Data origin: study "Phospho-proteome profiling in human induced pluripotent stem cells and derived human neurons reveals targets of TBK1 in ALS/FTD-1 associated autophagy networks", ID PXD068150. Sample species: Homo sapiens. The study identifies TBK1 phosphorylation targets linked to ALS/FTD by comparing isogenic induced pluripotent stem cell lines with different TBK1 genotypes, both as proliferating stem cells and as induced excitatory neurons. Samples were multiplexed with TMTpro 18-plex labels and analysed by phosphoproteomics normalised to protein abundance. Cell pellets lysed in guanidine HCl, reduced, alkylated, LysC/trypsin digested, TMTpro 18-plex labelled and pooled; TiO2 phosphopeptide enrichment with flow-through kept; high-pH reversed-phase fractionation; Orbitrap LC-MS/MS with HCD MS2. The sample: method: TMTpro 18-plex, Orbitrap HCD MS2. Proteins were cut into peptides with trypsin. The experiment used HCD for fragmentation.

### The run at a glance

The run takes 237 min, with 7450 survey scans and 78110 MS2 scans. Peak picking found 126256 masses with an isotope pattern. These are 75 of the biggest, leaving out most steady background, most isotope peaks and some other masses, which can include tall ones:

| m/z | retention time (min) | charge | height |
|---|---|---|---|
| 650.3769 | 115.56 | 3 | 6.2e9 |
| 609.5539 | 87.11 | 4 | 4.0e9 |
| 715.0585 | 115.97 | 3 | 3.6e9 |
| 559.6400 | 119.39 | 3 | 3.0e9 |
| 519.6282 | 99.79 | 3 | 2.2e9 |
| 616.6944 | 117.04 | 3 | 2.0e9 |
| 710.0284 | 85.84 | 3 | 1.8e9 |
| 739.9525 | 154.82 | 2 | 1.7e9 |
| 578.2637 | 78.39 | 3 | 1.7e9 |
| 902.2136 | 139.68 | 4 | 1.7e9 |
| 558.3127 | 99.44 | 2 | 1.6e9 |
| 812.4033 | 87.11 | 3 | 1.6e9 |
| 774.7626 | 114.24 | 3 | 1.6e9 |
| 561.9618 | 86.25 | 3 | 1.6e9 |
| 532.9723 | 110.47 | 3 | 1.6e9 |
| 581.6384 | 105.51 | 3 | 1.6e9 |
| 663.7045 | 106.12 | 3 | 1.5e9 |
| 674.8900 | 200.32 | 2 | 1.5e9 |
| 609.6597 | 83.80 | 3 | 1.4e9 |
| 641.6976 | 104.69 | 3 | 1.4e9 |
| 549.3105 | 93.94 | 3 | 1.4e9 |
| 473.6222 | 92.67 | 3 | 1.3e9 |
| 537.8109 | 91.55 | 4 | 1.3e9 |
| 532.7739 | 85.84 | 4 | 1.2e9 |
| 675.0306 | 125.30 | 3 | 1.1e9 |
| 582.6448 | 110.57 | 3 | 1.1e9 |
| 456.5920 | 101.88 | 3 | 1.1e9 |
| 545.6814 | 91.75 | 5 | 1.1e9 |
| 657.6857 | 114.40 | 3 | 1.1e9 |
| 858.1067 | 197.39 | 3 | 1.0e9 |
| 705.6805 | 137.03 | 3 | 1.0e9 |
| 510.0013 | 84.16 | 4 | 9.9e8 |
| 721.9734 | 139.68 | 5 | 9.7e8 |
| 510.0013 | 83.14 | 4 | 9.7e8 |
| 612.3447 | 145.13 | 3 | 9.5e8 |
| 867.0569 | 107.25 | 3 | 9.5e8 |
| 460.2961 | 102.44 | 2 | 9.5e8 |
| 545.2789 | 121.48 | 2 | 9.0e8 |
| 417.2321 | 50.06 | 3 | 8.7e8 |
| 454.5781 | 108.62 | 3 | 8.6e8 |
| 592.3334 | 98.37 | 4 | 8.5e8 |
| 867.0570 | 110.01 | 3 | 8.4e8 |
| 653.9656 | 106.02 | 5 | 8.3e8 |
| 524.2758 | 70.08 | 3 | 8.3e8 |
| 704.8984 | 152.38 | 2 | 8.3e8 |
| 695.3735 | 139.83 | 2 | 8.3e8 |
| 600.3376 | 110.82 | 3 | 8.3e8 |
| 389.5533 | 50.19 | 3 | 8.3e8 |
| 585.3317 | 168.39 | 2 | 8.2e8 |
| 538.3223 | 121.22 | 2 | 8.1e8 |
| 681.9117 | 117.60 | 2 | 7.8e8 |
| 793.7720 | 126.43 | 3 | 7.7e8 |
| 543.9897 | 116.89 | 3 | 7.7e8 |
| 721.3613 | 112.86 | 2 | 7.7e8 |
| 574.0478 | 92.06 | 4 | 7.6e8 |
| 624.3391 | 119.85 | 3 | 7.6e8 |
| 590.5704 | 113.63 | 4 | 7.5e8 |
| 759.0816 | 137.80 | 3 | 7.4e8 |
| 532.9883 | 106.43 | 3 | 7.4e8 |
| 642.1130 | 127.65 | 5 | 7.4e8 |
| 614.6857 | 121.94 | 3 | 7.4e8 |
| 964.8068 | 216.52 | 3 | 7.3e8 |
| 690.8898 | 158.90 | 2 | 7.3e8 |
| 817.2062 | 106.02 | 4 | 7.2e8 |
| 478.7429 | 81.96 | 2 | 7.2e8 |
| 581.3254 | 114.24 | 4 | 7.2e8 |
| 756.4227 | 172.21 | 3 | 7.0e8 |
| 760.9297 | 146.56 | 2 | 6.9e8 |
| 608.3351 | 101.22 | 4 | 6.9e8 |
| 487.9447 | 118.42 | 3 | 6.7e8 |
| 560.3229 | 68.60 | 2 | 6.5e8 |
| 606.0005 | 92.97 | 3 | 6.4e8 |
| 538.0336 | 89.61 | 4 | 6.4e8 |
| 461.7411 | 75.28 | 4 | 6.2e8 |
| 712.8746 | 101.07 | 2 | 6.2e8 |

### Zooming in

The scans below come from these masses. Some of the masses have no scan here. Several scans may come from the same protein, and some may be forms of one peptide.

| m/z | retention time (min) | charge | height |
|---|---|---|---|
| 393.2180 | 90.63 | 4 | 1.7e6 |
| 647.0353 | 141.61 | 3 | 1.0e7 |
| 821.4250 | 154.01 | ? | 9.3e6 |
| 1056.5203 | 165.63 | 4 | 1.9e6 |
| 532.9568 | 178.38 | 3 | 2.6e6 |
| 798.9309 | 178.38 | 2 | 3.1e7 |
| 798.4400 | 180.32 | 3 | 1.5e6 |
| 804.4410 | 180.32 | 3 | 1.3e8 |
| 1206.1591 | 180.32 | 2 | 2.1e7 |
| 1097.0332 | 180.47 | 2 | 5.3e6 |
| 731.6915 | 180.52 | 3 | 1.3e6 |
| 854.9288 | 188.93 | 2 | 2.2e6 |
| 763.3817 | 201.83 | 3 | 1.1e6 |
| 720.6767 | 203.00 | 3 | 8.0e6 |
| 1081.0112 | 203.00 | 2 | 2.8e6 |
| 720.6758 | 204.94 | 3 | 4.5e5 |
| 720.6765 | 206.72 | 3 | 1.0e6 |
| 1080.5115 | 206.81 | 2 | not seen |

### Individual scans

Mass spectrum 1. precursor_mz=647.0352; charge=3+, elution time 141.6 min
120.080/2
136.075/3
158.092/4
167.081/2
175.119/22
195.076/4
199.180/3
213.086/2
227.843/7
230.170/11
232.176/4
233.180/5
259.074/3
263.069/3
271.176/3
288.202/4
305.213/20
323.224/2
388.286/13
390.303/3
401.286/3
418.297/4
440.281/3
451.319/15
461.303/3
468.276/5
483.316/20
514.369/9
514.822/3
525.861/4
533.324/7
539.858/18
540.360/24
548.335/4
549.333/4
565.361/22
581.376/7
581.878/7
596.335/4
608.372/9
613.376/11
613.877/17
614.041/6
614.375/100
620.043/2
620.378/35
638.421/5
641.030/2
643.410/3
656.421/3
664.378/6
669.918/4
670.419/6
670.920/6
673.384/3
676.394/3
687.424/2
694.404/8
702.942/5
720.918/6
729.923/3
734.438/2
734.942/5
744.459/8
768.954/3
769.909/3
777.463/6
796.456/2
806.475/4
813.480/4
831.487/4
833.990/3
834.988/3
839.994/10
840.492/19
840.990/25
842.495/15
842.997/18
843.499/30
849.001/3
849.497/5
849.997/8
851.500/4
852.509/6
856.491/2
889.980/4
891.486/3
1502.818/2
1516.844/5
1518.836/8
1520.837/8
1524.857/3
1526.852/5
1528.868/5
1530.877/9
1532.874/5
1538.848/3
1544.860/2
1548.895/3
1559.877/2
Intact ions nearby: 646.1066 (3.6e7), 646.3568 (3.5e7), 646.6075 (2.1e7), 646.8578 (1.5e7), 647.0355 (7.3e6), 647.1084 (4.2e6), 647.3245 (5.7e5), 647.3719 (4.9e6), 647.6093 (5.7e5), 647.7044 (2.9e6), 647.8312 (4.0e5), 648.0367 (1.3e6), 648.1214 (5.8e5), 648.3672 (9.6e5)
Possible sequences:
1. [TMTpro]-YQK[TMTpro]S[Phospho]TELLIR [firm, 99%]
Protein: Histone H3.3 (H3-3A, P84243) (or a close relative)
Peak labels:
136.075,immonium Y
158.092,y1-NH3
175.119,y1
271.176,y2-NH3
288.202,y2
305.213,whole tag
401.286,y3
440.281,a1
468.276,b1
514.369,y4
514.822,b3^2
549.333,b4-H3PO4^2
596.335,b2
614.375,precursor-H3PO4^3
641.030,precursor-H2O^3
643.410,y5
664.378,b6-H3PO4^2
687.424,y9-H3PO4^2
720.918,b7-H3PO4^2
744.459,y6
769.909,b7^2
777.463,b8-H3PO4^2
813.480,y7-H3PO4

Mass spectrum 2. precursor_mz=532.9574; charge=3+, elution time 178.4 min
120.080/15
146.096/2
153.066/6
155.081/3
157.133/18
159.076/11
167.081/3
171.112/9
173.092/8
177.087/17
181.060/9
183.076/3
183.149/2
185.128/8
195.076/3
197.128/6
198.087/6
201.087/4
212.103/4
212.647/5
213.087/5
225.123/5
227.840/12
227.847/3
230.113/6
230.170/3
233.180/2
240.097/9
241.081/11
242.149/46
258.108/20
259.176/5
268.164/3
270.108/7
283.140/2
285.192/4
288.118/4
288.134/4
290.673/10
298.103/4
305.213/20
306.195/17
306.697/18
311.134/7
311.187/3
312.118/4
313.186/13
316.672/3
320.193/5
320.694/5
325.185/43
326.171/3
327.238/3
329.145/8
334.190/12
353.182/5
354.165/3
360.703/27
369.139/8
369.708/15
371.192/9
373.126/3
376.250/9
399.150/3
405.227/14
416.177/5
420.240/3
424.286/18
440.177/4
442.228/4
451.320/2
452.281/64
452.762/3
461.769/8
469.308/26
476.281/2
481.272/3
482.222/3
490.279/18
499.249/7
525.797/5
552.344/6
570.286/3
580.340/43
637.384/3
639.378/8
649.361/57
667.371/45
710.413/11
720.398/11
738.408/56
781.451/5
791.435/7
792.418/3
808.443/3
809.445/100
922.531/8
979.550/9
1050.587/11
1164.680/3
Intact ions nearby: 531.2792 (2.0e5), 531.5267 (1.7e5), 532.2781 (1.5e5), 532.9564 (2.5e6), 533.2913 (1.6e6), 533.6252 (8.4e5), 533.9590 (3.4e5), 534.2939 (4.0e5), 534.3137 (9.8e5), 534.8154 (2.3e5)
Possible sequences:
1. [TMTpro]-FQSAAIGALQEAS [firm, 99%]
Protein: Histone H3.3 (H3-3A, P84243) (or a close relative)
Peak labels:
120.080,immonium F
157.133,int AI-CO
159.076,y2-H2O
171.112,int IG
173.092,int EA-CO
177.087,y2
183.076,int EA-H2O
185.128,int AI
201.087,int EA
212.103,int SAA-H2O
230.113,int SAA
240.097,int QE-H2O
242.149,int LQ
258.108,int QE
288.118,y3-H2O
305.213,whole tag
311.134,int QEA-H2O
313.186,int ALQ
329.145,int QEA
353.182,int LQE-H2O
371.192,int LQE
416.177,y4-H2O
424.286,a1
442.228,int ALQE
452.281,b1
552.344,a2
580.340,b2
639.378,a3
649.361,b3-H2O
667.371,b3
710.413,a4
720.398,b4-H2O
738.408,b4
781.451,a5
791.435,b5-H2O
792.418,b5-NH3
809.445,b5
922.531,b6
979.550,b7
1050.587,b8

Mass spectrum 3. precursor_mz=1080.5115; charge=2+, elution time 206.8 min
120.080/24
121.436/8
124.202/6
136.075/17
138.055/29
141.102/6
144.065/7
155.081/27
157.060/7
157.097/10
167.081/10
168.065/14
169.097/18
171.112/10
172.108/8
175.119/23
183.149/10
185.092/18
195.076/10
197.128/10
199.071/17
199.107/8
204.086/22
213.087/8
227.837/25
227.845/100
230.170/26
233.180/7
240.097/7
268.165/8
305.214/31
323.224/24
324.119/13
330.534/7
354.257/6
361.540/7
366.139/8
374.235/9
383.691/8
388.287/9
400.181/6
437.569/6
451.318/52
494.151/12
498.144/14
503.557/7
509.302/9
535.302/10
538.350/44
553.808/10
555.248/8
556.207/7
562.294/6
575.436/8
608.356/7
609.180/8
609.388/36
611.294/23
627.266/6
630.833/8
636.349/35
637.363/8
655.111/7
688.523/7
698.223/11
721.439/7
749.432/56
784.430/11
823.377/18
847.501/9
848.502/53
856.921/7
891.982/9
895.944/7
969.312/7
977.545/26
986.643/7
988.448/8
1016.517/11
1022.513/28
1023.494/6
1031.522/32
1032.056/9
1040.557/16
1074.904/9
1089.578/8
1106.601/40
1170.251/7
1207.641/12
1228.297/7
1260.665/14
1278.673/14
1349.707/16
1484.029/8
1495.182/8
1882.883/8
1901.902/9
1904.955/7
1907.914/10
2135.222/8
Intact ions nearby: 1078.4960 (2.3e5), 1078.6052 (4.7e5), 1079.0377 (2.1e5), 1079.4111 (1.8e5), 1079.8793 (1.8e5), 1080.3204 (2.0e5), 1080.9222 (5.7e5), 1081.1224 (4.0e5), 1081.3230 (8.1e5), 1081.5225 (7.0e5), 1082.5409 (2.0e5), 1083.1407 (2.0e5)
Possible sequences:
1. [TMTpro]-GFQFVS[Phospho]SSLPDIC[Carbamidomethyl]YR [tentative, 60%]
2. [TMTpro]-GFQFVSS[Phospho]SLPDIC[Carbamidomethyl]YR [speculative, 30%]
Protein: CCHC-type zinc finger nucleic acid binding protein (CNBP, P62633)
Peak labels for the first candidate:
120.080,immonium F
136.075,immonium Y
175.119,y1
305.214,whole tag
509.302,b2
611.294,y4
637.363,b3
784.430,b4
823.377,y6
1023.494,y8
1031.522,precursor-H3PO4^2

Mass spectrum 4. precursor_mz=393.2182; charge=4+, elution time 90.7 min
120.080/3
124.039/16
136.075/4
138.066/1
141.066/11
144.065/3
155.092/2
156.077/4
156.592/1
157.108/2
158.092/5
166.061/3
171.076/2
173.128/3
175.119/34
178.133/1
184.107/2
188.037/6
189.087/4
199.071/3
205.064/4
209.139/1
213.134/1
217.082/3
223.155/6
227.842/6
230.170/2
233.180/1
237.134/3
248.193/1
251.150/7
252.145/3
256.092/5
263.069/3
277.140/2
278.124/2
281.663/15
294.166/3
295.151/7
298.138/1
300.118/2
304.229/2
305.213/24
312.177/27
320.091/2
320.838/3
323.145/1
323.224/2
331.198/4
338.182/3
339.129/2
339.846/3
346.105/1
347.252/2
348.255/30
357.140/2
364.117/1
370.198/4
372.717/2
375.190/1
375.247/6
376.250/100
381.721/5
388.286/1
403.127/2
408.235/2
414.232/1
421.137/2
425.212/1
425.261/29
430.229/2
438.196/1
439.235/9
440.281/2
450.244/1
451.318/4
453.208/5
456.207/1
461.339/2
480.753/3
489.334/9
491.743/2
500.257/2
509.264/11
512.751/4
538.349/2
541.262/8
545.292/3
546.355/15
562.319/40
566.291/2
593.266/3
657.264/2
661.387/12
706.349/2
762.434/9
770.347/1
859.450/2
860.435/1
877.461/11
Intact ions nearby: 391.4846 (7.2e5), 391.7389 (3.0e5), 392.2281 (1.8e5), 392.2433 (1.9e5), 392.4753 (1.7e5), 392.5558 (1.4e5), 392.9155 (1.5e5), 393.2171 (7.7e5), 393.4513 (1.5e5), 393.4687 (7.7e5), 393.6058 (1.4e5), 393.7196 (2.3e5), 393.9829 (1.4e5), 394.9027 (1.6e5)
Possible sequences:
1. [TMTpro]-ALGM[Oxidation]DTVHIHR [firm, 99%]
Protein: 5-oxoprolinase (OPLAH, O14841)
Peak labels:
156.592,y2^2
157.108,y1-H2O
158.092,y1-NH3
175.119,y1
189.087,int DT-CO
199.071,int DT-H2O
205.064,int GM[Oxidation]
209.139,int VH-CO
213.134,y3^2
217.082,int DT
223.155,int HI-CO
237.134,int VH
251.150,int HI
263.069,int M[Oxidation]D
281.663,y4^2
294.166,y2-H2O
295.151,y2-NH3
305.213,whole tag
312.177,y2
320.091,int GM[Oxidation]D
331.198,y5^2
338.182,int TVH
346.105,int M[Oxidation]DT-H2O
348.255,a1
364.117,int M[Oxidation]DT
372.717,y6-H2O^2
376.250,b1
381.721,y6^2
408.235,y3-NH3
421.137,int GM[Oxidation]DT
425.261,y3
430.229,y7-H2O^2
439.235,y7^2
453.208,int DTVH
461.339,a2
480.753,y8-CH4SO^2
489.334,b2
509.264,y9-CH4SO^2
512.751,y8^2
541.262,y9^2
545.292,y4-NH3
546.355,b3
562.319,y4
661.387,y5
762.434,y6
859.450,y7-H2O
860.435,y7-NH3
877.461,y7

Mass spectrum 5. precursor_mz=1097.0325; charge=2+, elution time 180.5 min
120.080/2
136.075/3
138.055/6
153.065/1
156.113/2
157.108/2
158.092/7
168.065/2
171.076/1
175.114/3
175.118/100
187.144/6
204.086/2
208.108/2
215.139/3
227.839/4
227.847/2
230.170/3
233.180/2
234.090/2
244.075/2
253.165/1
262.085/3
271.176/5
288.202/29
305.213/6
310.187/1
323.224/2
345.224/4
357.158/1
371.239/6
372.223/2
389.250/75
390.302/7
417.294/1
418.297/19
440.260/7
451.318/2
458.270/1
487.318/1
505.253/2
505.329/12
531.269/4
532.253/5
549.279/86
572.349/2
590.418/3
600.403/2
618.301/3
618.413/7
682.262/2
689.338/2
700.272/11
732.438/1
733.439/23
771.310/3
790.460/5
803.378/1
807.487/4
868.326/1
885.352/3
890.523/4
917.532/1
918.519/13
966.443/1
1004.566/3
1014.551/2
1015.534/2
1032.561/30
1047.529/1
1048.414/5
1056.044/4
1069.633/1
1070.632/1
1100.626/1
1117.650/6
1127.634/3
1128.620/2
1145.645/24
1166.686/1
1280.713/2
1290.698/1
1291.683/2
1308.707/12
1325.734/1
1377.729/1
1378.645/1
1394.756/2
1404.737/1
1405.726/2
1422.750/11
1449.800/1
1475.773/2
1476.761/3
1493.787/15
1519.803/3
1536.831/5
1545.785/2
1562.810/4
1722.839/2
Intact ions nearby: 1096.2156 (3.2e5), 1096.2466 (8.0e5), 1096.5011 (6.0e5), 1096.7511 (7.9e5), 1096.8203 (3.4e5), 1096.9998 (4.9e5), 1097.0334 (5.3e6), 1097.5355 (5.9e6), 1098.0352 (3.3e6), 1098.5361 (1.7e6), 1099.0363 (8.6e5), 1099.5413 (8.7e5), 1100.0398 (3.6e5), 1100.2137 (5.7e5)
Possible sequences:
1. [TMTpro]-LSLDGQNIYNAC[Trioxidation]C[Carbamidomethyl]TLR [good, 90%]
Protein: Polypyrimidine tract-binding protein 1 (PTBP1, P26599)
Peak labels:
136.075,immonium Y
157.108,y1-H2O
158.092,y1-NH3
175.118,y1
187.144,int TL-CO
215.139,int TL
234.090,int C[Carbamidomethyl]T-CO
244.075,int C[Carbamidomethyl]T-H2O
262.085,int C[Carbamidomethyl]T
271.176,y2-NH3
288.202,y2
305.213,whole tag
371.239,y3-H2O
372.223,y3-NH3
389.250,y3
390.302,a1
418.297,b1
487.318,b2-H2O
505.329,b2
531.269,y4-H2O
532.253,y4-NH3
549.279,y4
590.418,a3
600.403,b3-H2O
618.413,b3
682.262,y5-H2O
700.272,y5
733.439,b4
771.310,y6
790.460,b5
868.326,y7-NH3
885.352,y7
890.523,a6
918.519,b6
1004.566,a7
1014.551,b7-H2O
1015.534,b7-NH3
1032.561,b7
1048.414,y8
1117.650,a8
1127.634,b8-H2O
1128.620,b8-NH3
1145.645,b8
1280.713,a9
1290.698,b9-H2O
1291.683,b9-NH3
1308.707,b9
1394.756,a10
1404.737,b10-H2O
1405.726,b10-NH3
1422.750,b10
1475.773,b11-H2O
1476.761,b11-NH3
1493.787,b11

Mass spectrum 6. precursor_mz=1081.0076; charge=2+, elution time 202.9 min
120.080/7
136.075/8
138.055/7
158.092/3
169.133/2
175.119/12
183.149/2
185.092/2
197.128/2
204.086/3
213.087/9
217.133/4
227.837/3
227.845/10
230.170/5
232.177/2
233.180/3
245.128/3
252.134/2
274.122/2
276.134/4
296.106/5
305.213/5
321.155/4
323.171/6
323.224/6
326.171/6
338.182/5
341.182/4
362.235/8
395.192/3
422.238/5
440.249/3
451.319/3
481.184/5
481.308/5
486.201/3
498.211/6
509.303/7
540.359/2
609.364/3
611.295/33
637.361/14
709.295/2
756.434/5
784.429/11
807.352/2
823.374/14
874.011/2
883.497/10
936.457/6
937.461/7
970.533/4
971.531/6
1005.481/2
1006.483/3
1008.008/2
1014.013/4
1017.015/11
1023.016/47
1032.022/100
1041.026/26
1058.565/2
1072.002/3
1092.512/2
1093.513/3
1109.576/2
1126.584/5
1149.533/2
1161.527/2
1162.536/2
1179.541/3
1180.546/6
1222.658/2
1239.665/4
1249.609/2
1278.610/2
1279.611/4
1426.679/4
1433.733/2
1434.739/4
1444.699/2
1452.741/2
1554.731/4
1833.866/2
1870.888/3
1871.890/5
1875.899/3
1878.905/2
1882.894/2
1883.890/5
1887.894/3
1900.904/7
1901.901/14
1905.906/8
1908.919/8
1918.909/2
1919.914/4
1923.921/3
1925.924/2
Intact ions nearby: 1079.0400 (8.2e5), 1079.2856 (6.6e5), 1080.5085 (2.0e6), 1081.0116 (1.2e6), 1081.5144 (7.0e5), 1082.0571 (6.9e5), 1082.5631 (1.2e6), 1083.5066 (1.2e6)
Possible sequences:
1. [TMTpro]-GFQFVSSS[Phospho]LPDIC[Carbamidomethyl]YR as its M+1 isotope [good, 85%]
2. [TMTpro]-GFQFVSS[Phospho]SLPDIC[Carbamidomethyl]YR as its M+1 isotope [speculative, 15%]
Protein: CCHC-type zinc finger nucleic acid binding protein (CNBP, P62633)
Peak labels for the first candidate:
120.080,immonium F
136.075,immonium Y
158.092,y1-NH3
175.119,y1
305.213,whole tag
321.155,y2-NH3
326.171,int LPD
338.182,y2
362.235,b1
481.184,y3-NH3
481.308,a2
486.201,int PDIC[Carbamidomethyl]
498.211,y3
509.303,b2
609.364,a3
611.295,y4
637.361,b3
709.295,y5-NH3
756.434,a4
784.429,b4
823.374,y6
883.497,b5
936.457,y7
937.461,y7+i
970.533,b6
971.531,b6+i
1005.481,y8-H3PO4
1006.483,y8-H3PO4+i
1072.002,precursor-NH3^2
1092.512,y9-H3PO4
1093.513,y9-H3PO4+i
1126.584,b8-H3PO4
1179.541,y10-H3PO4
1180.546,y10-H3PO4+i
1239.665,b9-H3PO4
1278.610,y11-H3PO4
1279.611,y11-H3PO4+i

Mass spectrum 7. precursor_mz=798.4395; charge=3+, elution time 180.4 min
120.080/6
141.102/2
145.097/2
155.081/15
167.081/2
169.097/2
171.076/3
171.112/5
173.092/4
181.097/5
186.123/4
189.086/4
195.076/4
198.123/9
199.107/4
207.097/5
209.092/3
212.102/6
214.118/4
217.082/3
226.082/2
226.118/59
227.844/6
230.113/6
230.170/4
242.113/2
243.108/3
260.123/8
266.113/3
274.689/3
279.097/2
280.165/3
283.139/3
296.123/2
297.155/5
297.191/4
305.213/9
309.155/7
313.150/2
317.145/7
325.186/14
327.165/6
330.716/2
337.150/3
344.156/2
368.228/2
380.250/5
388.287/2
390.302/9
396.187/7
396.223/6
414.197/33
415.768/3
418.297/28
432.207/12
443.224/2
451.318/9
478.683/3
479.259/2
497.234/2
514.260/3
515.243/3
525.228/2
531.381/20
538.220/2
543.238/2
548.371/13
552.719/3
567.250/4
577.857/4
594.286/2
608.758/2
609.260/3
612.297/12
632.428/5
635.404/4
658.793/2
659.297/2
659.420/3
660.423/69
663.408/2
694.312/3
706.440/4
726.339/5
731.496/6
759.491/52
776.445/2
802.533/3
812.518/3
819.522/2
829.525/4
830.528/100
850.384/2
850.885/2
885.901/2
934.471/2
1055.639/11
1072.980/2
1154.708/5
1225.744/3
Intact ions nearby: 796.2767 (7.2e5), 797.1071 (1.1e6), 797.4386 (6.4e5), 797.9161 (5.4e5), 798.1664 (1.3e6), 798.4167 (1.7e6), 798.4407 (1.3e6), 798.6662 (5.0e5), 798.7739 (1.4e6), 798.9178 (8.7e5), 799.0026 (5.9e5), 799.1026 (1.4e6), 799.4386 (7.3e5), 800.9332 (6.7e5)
Possible sequences: unassigned

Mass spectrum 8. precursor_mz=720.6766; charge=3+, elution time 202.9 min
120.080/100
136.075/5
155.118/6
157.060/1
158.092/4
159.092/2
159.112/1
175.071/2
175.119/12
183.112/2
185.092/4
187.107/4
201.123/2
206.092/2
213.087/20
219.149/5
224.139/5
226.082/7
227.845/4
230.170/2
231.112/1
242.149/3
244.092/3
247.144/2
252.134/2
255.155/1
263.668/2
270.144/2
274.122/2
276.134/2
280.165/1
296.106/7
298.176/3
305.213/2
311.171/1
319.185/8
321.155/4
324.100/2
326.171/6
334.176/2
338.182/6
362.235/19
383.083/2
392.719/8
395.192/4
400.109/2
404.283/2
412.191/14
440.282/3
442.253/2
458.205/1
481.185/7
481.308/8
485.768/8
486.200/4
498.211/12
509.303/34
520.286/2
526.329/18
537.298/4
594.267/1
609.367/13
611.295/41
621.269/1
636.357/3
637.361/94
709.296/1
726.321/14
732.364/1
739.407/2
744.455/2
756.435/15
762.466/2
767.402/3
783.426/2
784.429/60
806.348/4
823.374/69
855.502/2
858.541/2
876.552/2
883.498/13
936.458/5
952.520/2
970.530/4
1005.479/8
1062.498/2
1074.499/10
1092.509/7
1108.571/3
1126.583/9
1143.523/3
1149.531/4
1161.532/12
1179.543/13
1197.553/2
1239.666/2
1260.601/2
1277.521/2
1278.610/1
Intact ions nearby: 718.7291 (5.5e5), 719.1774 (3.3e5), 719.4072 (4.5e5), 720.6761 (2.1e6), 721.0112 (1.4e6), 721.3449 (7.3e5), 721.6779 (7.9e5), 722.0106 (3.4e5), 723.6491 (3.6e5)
Possible sequences:
1. [TMTpro]-GFQFVSSS[Phospho]LPDIC[Carbamidomethyl]YR [fair, 80%]
2. [TMTpro]-GFQFVSS[Phospho]SLPDIC[Carbamidomethyl]YR [speculative, 20%]
Protein: CCHC-type zinc finger nucleic acid binding protein (CNBP, P62633)
Peak labels for the first candidate:
120.080,immonium F
136.075,immonium Y
157.060,int SS-H2O
158.092,y1-NH3
159.112,int VS-CO
175.071,int SS
175.119,y1
185.092,int PD-CO
187.107,int VS
213.087,int PD
219.149,int FV-CO
247.144,int FV
274.122,int IC[Carbamidomethyl]
276.134,int FQ
296.106,int C[Carbamidomethyl]Y-CO
305.213,whole tag
321.155,y2-NH3
324.100,int C[Carbamidomethyl]Y
326.171,int LPD
334.176,int FVS
338.182,y2
362.235,b1
412.191,y6^2
481.185,y3-NH3
481.308,a2
486.200,int PDIC[Carbamidomethyl]
498.211,y3
509.303,b2
594.267,y4-NH3
609.367,a3
611.295,y4
637.361,b3
709.296,y5-NH3
726.321,y5
756.435,a4
767.402,b4-NH3
784.429,b4
806.348,y6-NH3
823.374,y6
855.502,a5
883.498,b5
936.458,y7
952.520,b6-H2O
970.530,b6
1005.479,y8-H3PO4
1092.509,y9-H3PO4
1126.583,b8-H3PO4
1179.543,y10-H3PO4
1239.666,b9-H3PO4
1277.521,y10
1278.610,y11-H3PO4

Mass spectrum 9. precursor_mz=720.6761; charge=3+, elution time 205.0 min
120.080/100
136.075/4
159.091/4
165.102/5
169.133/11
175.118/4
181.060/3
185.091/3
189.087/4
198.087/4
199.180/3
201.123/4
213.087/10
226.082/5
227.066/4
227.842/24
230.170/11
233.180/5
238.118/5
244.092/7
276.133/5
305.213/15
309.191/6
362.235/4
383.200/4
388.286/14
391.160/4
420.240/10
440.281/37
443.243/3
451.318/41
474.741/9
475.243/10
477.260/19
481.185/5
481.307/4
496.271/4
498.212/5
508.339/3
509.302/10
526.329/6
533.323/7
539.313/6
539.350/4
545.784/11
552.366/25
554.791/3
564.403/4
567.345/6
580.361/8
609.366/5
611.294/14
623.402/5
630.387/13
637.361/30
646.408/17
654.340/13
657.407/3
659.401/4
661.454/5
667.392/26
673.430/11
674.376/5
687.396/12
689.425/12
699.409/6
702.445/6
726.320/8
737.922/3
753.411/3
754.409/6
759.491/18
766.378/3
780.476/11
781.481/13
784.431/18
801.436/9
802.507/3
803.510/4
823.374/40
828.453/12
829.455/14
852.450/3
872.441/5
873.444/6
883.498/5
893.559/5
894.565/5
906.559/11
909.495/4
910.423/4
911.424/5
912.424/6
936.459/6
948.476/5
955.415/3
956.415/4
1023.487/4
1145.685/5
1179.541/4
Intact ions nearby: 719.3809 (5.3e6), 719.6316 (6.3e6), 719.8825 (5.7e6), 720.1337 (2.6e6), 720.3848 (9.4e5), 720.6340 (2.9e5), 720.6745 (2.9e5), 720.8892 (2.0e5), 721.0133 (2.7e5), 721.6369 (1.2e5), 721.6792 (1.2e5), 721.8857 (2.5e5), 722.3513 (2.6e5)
Possible sequences:
1. [TMTpro]-GFQFVS[Phospho]SSLPDIC[Carbamidomethyl]YR [tentative, 50%]
2. [TMTpro]-GFQFVSS[Phospho]SLPDIC[Carbamidomethyl]YR [tentative, 45%]
3. [TMTpro]-GFQFVSSS[Phospho]LPDIC[Carbamidomethyl]YR [speculative, 5%]
Protein: CCHC-type zinc finger nucleic acid binding protein (CNBP, P62633)
Peak labels for the first candidate:
120.080,immonium F
136.075,immonium Y
175.118,y1
305.213,whole tag
362.235,b1
481.185,y3-NH3
481.307,a2
498.212,y3
509.302,b2
609.366,a3
611.294,y4
637.361,b3
726.320,y5
784.431,b4
823.374,y6
883.498,b5
936.459,y7
1023.487,y8
1179.541,y10-H3PO4
Another precursor seems to contribute: [TMTpro]-DGPLNM[Oxidation]ILDDGGDLTNLIHTK[TMTpro]/4 at m/z 719.89, with y1 451.318, b2 477.260, y2 552.366, b4 687.396, y3 689.425, b5 801.436, y4 802.507, b6 948.476

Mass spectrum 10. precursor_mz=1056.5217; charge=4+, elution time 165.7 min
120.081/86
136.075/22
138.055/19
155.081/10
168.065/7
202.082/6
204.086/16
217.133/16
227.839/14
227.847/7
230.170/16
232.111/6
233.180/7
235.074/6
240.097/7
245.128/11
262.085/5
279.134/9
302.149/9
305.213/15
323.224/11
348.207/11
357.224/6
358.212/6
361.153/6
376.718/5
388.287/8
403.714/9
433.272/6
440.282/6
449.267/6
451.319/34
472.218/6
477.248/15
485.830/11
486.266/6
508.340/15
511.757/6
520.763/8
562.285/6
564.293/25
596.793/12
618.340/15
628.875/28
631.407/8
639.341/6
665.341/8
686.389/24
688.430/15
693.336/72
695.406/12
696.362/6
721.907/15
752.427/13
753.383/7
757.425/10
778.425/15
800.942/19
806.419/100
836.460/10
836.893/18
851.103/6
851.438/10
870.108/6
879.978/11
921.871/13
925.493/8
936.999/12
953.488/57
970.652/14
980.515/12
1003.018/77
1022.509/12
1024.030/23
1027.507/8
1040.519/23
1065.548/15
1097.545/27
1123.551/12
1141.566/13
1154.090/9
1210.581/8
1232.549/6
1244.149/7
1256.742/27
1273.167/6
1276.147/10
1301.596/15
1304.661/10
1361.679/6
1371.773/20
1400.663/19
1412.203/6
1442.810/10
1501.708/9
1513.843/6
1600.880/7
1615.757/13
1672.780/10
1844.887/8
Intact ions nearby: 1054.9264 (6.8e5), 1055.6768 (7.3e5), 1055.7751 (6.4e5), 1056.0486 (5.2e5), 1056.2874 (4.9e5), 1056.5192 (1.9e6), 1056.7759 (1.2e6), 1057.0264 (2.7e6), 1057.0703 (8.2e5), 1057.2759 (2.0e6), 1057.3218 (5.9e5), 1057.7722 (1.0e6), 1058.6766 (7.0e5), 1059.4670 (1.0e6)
Possible sequences:
1. [TMTpro]-GSDELFSTC[Carbamidomethyl]VTNGPFIM[Oxidation]SSNSASAAN[Deamidated]GNDSK[TMTpro]K[TMTpro] [firm, 99%]
Protein: Polypyrimidine tract-binding protein 1 (PTBP1, P26599)
Peak labels:
120.081,immonium F
155.081,int GP
202.082,int SN
217.133,int PF-CO
235.074,int M[Oxidation]S
245.128,int PF
262.085,int TC[Carbamidomethyl]
302.149,int GPF
305.213,whole tag
358.212,int PFI
361.153,int TC[Carbamidomethyl]V
449.267,b2
451.319,y1
485.830,y3^2
564.293,b3
628.875,y6^2
665.341,a4
686.389,y7^2
693.336,b4
721.907,y8^2
757.425,y9^2
778.425,a5
800.942,y10^2
806.419,b5
836.460,y11^2
851.103,y19^3
851.438,y19^3+i
870.108,y20^3
879.978,y12^2
925.493,a6
936.999,y13^2
953.488,b6
970.652,y3
980.515,y14^2
1022.509,b7-H2O
1024.030,y15^2
1040.519,b7
1065.548,y16-CH4SO^2
1097.545,y16^2
1123.551,b8-H2O
1141.566,b8
1154.090,y17^2
1244.149,y19-CH4SO^2
1256.742,y6
1276.147,y19^2
1301.596,b9
1304.661,y20^2
1361.679,y21^2
1371.773,y7
1400.663,b10
1412.203,y22^2
1442.810,y8
1501.708,b11
1513.843,y9
1600.880,y10
1615.757,b12
1672.780,b13

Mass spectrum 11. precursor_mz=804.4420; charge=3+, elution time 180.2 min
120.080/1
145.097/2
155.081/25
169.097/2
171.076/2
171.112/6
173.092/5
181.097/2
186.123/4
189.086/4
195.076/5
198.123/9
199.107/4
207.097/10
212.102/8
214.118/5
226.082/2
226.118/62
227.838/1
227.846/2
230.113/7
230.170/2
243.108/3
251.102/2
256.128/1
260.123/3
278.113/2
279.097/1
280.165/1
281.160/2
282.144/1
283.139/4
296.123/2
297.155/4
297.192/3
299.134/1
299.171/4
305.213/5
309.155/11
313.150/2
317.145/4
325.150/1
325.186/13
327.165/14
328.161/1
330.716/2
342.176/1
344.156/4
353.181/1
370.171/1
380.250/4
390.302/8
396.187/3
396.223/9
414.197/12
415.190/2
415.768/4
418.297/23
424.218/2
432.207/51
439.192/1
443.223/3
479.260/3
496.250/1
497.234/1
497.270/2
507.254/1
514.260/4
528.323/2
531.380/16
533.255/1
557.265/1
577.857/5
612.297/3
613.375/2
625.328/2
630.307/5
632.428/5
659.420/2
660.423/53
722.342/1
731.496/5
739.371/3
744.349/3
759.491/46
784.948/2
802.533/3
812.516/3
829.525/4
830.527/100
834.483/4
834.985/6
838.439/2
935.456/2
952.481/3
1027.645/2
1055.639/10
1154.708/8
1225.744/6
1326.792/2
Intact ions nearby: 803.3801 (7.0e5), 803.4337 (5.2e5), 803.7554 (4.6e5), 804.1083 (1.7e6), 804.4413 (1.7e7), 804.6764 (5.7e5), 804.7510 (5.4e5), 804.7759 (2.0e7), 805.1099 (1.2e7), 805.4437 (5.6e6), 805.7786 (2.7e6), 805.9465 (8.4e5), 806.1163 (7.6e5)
Possible sequences:
1. [TMTpro]-IIEVAPQVATQNVNPTPGATS [firm, 99%]
Protein: Selenide, water dikinase 1 (SEPHS1, P49903)
Peak labels:
145.097,int AT-CO
155.081,int PG
169.097,int AP
171.112,int VA
173.092,int AT
181.097,int PT-H2O
186.123,int NV-CO
189.086,y2-H2O
198.123,int PQ-CO
199.107,int PT
207.097,y2
212.102,int NP
214.118,int NV
226.118,int PQ
230.113,int TQ
243.108,int QN
256.128,int TPG
260.123,y3-H2O
297.155,int APQ
299.171,int QVA
305.213,whole tag
313.150,int NPT
317.145,y4-H2O
325.186,int PQV
327.165,int TPGA
328.161,int NVN
342.176,int QNV
344.156,int TQN
353.181,int PTPG
390.302,a1
396.223,int VAPQ
414.197,y5-H2O
415.190,int ATQN
418.297,b1
424.218,int PTPGA
432.207,y5
443.223,int TQNV
497.270,int PQVAT
531.380,b2
533.255,y6
612.297,y7-H2O
625.328,int PQVATQ
630.307,y7
632.428,a3
660.423,b3
731.496,a4
744.349,y8
759.491,b4
802.533,a5
812.516,b5-H2O
830.527,b5
1027.645,a7
1055.639,b7
1154.708,b8
1225.744,b9
1326.792,b10

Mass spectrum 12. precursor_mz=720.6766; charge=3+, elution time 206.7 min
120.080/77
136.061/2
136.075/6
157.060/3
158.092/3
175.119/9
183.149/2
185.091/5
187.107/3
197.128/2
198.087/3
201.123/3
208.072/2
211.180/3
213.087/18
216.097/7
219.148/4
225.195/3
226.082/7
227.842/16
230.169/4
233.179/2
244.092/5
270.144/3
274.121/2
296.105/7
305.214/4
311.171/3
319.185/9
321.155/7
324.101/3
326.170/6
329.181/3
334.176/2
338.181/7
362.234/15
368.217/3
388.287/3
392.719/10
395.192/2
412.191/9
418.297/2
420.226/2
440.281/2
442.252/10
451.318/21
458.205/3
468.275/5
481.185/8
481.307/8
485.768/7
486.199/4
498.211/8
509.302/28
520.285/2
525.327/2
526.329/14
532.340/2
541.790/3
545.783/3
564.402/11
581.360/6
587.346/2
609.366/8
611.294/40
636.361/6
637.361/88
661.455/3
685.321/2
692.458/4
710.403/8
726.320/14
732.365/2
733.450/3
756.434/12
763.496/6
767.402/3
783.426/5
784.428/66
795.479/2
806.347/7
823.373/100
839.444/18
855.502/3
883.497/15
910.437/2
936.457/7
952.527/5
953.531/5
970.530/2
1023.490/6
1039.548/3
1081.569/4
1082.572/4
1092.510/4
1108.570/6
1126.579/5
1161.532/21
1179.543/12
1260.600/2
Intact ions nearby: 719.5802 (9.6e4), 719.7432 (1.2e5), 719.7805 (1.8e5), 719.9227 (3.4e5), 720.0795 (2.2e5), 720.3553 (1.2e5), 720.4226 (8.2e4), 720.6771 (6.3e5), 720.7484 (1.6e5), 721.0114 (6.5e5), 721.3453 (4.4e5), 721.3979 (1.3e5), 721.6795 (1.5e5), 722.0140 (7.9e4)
Possible sequences:
1. [TMTpro]-GFQFVSS[Phospho]SLPDIC[Carbamidomethyl]YR [good, 95%]
Protein: CCHC-type zinc finger nucleic acid binding protein (CNBP, P62633)
Peak labels:
120.080,immonium F
136.075,immonium Y
158.092,y1-NH3
175.119,y1
185.091,int PD-CO
187.107,int VS
201.123,int SL
213.087,int PD
274.121,int IC[Carbamidomethyl]
296.105,int C[Carbamidomethyl]Y-CO
305.214,whole tag
321.155,y2-NH3
324.101,int C[Carbamidomethyl]Y
326.170,int LPD
334.176,int FVS
338.181,y2
362.234,b1
412.191,y6^2
481.185,y3-NH3
481.307,a2
486.199,int PDIC[Carbamidomethyl]
498.211,y3
509.302,b2
609.366,a3
611.294,y4
637.361,b3
726.320,y5
756.434,a4
767.402,b4-NH3
784.428,b4
806.347,y6-NH3
823.373,y6
855.502,a5
883.497,b5
936.457,y7
952.527,b6-H2O
953.531,b6-H2O+i
970.530,b6
1023.490,y8
1039.548,b7-H3PO4
1092.510,y9-H3PO4
1126.579,b8-H3PO4
1179.543,y10-H3PO4
Another precursor seems to contribute: [TMTpro]-YIEELESQVAQLK[TMTpro]/3 at m/z 720.08, with y1 451.318, y2 564.402, b2 581.360, y3 692.458, b3 710.403, y4 763.496, b4 839.444, b6 1081.569

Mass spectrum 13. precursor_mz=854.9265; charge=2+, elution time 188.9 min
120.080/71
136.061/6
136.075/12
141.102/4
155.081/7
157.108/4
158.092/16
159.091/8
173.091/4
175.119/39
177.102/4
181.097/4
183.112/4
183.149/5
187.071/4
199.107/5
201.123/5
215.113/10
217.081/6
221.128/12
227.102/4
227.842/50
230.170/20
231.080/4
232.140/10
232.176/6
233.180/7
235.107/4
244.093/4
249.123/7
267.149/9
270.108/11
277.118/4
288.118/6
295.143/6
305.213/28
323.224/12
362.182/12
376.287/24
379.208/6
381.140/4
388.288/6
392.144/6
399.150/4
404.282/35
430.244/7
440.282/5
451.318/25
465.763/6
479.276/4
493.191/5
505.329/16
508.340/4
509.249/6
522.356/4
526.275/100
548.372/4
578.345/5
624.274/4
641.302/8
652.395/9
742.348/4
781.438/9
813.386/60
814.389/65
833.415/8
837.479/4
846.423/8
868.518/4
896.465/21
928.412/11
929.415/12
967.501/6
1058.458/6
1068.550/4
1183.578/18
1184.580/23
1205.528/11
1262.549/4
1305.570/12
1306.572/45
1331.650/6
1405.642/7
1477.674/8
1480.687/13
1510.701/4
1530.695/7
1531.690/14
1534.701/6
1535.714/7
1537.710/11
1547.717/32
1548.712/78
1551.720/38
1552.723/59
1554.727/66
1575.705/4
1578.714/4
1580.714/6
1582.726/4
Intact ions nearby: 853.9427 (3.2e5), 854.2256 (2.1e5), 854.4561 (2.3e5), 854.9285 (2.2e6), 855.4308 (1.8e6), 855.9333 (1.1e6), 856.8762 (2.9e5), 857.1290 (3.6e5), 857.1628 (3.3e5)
Possible sequences:
1. [TMTpro]-VTFEDATDFFGR [firm, 99%]
Protein: Nuclear receptor 2C2-associated protein (NR2C2AP, Q86WQ0)
Peak labels:
120.080,immonium F
157.108,y1-H2O
158.092,y1-NH3
175.119,y1
215.113,y2-NH3
232.140,y2
270.108,int DAT-H2O
288.118,int DAT
305.213,whole tag
362.182,y3-NH3
376.287,a1
379.208,y3
392.144,int FED
404.282,b1
493.191,int TFED
505.329,b2
509.249,y4-NH3
526.275,y4
624.274,y5-NH3
641.302,y5
652.395,b3
742.348,y6
781.438,b4
813.386,y7
896.465,b5
928.412,y8
929.415,y8+i
967.501,b6
1068.550,b7
1183.578,b8
1184.580,b8+i
1305.570,y11

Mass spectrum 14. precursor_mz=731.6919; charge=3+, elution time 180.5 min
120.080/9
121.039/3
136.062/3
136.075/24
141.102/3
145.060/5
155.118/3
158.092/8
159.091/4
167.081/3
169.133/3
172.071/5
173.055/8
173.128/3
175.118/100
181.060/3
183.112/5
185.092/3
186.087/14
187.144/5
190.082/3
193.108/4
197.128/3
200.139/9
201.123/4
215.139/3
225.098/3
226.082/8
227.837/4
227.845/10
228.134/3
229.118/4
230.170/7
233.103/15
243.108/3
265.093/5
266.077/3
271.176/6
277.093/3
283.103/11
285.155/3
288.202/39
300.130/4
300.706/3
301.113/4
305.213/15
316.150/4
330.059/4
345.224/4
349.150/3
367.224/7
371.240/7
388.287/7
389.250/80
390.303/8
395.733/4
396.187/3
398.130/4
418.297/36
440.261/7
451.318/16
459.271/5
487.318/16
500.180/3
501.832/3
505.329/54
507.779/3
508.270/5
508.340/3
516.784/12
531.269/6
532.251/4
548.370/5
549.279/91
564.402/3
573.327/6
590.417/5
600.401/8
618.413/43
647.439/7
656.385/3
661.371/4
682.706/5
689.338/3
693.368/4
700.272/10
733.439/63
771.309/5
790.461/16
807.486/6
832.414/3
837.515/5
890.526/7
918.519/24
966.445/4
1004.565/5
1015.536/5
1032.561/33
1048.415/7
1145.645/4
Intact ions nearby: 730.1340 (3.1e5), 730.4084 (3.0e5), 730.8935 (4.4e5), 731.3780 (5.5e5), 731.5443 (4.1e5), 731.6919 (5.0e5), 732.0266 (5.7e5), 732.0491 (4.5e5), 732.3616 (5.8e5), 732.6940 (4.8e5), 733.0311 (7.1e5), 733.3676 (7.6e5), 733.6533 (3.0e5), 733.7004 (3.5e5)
The same neutral mass as scan 5, at another charge and at about the same time. Shared peaks include scan 5's b8, y1, y2, y3, y4, y5, y6 and y8.
Possible sequences:
1. [TMTpro]-LSLDGQNIYNAC[Trioxidation]C[Carbamidomethyl]TLR [good, 90%]
Protein: Polypyrimidine tract-binding protein 1 (PTBP1, P26599)
Peak labels:
136.075,immonium Y
145.060,int DG-CO
158.092,y1-NH3
173.055,int DG
173.128,int SL-CO
175.118,y1
183.112,int SL-H2O
186.087,int GQ
187.144,int TL-CO
197.128,int TL-H2O
200.139,int NI-CO
201.123,int SL
215.139,int TL
228.134,int NI
229.118,int LD
243.108,int QN
271.176,y2-NH3
288.202,y2
300.130,int GQN
301.113,int DGQ
305.213,whole tag
316.150,int SLD
349.150,int YNA
371.240,y3-H2O
389.250,y3
390.303,a1
418.297,b1
487.318,b2-H2O
505.329,b2
531.269,y4-H2O
532.251,y4-NH3
549.279,y4
590.417,a3
600.401,b3-H2O
618.413,b3
700.272,y5
733.439,b4
771.309,y6
790.461,b5
890.526,a6
918.519,b6
1004.565,a7
1015.536,b7-NH3
1032.561,b7
1048.415,y8
1145.645,b8

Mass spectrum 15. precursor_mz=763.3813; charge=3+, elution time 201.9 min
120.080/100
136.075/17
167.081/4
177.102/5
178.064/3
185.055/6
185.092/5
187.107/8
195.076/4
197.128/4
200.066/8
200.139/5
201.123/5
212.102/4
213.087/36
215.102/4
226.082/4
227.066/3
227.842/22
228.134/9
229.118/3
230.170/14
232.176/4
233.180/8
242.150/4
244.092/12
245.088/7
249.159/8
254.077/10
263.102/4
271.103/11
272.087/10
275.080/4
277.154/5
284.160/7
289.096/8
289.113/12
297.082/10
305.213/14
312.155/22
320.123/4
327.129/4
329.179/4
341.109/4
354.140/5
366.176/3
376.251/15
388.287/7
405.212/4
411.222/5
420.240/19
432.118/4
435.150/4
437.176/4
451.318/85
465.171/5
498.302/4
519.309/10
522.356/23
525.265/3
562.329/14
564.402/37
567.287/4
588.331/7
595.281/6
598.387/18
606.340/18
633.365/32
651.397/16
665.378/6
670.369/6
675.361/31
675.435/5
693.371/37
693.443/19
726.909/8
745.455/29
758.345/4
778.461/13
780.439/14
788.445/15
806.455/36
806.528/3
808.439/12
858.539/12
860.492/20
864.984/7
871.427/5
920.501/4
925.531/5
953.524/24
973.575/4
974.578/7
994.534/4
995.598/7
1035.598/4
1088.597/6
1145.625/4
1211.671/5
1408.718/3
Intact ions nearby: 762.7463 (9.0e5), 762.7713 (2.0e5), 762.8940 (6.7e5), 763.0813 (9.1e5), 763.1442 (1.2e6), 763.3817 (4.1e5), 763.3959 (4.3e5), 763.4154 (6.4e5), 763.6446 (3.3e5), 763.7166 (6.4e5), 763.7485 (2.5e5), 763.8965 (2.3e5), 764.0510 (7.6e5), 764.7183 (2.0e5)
Possible sequences: unknown

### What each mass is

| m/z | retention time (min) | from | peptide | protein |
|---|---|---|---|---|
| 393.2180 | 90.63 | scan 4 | [TMTpro]-ALGM[Oxidation]DTVHIHR | OPLAH |
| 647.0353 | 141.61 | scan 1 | [TMTpro]-YQK[TMTpro]S[Phospho]TELLIR | H3-3A (or a close relative) |
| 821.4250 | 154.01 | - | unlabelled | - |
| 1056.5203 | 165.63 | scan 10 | [TMTpro]-GSDELFSTC[Carbamidomethyl]VTNGPFIM[Oxidation]SSNSASAAN[Deamidated]GNDSK[TMTpro]K[TMTpro] | PTBP1 |
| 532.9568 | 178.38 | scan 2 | [TMTpro]-FQSAAIGALQEAS | H3-3A (or a close relative) |
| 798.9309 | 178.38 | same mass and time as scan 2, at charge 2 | [TMTpro]-FQSAAIGALQEAS | H3-3A (or a close relative) |
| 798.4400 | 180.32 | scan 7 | unlabelled | - |
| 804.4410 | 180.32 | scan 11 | [TMTpro]-IIEVAPQVATQNVNPTPGATS | SEPHS1 |
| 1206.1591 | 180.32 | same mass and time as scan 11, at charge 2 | [TMTpro]-IIEVAPQVATQNVNPTPGATS | SEPHS1 |
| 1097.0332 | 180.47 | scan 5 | [TMTpro]-LSLDGQNIYNAC[Trioxidation]C[Carbamidomethyl]TLR | PTBP1 |
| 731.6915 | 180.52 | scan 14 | [TMTpro]-LSLDGQNIYNAC[Trioxidation]C[Carbamidomethyl]TLR | PTBP1 |
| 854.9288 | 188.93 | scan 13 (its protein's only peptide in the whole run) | [TMTpro]-VTFEDATDFFGR | NR2C2AP (rests on one peptide) |
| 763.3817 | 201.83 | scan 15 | unlabelled | - |
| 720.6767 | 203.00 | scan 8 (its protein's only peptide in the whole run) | [TMTpro]-GFQFVSSS[Phospho]LPDIC[Carbamidomethyl]YR (site uncertain) | CNBP (rests on one peptide) |
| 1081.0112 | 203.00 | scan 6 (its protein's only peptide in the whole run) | [TMTpro]-GFQFVSSS[Phospho]LPDIC[Carbamidomethyl]YR as its M+1 isotope (site uncertain) | CNBP (rests on one peptide) |
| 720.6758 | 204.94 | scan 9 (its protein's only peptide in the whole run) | [TMTpro]-GFQFVS[Phospho]SSLPDIC[Carbamidomethyl]YR (site uncertain) | CNBP (rests on one peptide) |
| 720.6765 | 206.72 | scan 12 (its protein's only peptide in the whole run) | [TMTpro]-GFQFVSS[Phospho]SLPDIC[Carbamidomethyl]YR | CNBP (rests on one peptide) |
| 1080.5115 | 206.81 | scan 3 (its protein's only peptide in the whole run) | [TMTpro]-GFQFVS[Phospho]SSLPDIC[Carbamidomethyl]YR (site uncertain) | CNBP (rests on one peptide) |

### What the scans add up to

- Scans 1 and 2: 2 peptides of Histone H3.3 (H3-3A, P84243). These scans cover residues 55-64 and 85-97 of its 136 residues. Each could also come from a close relative.
- Scans 5, 10 and 14: 2 peptides of Polypyrimidine tract-binding protein 1 (PTBP1, P26599). These scans cover residues 15-46 and 239-254 of its 557 residues.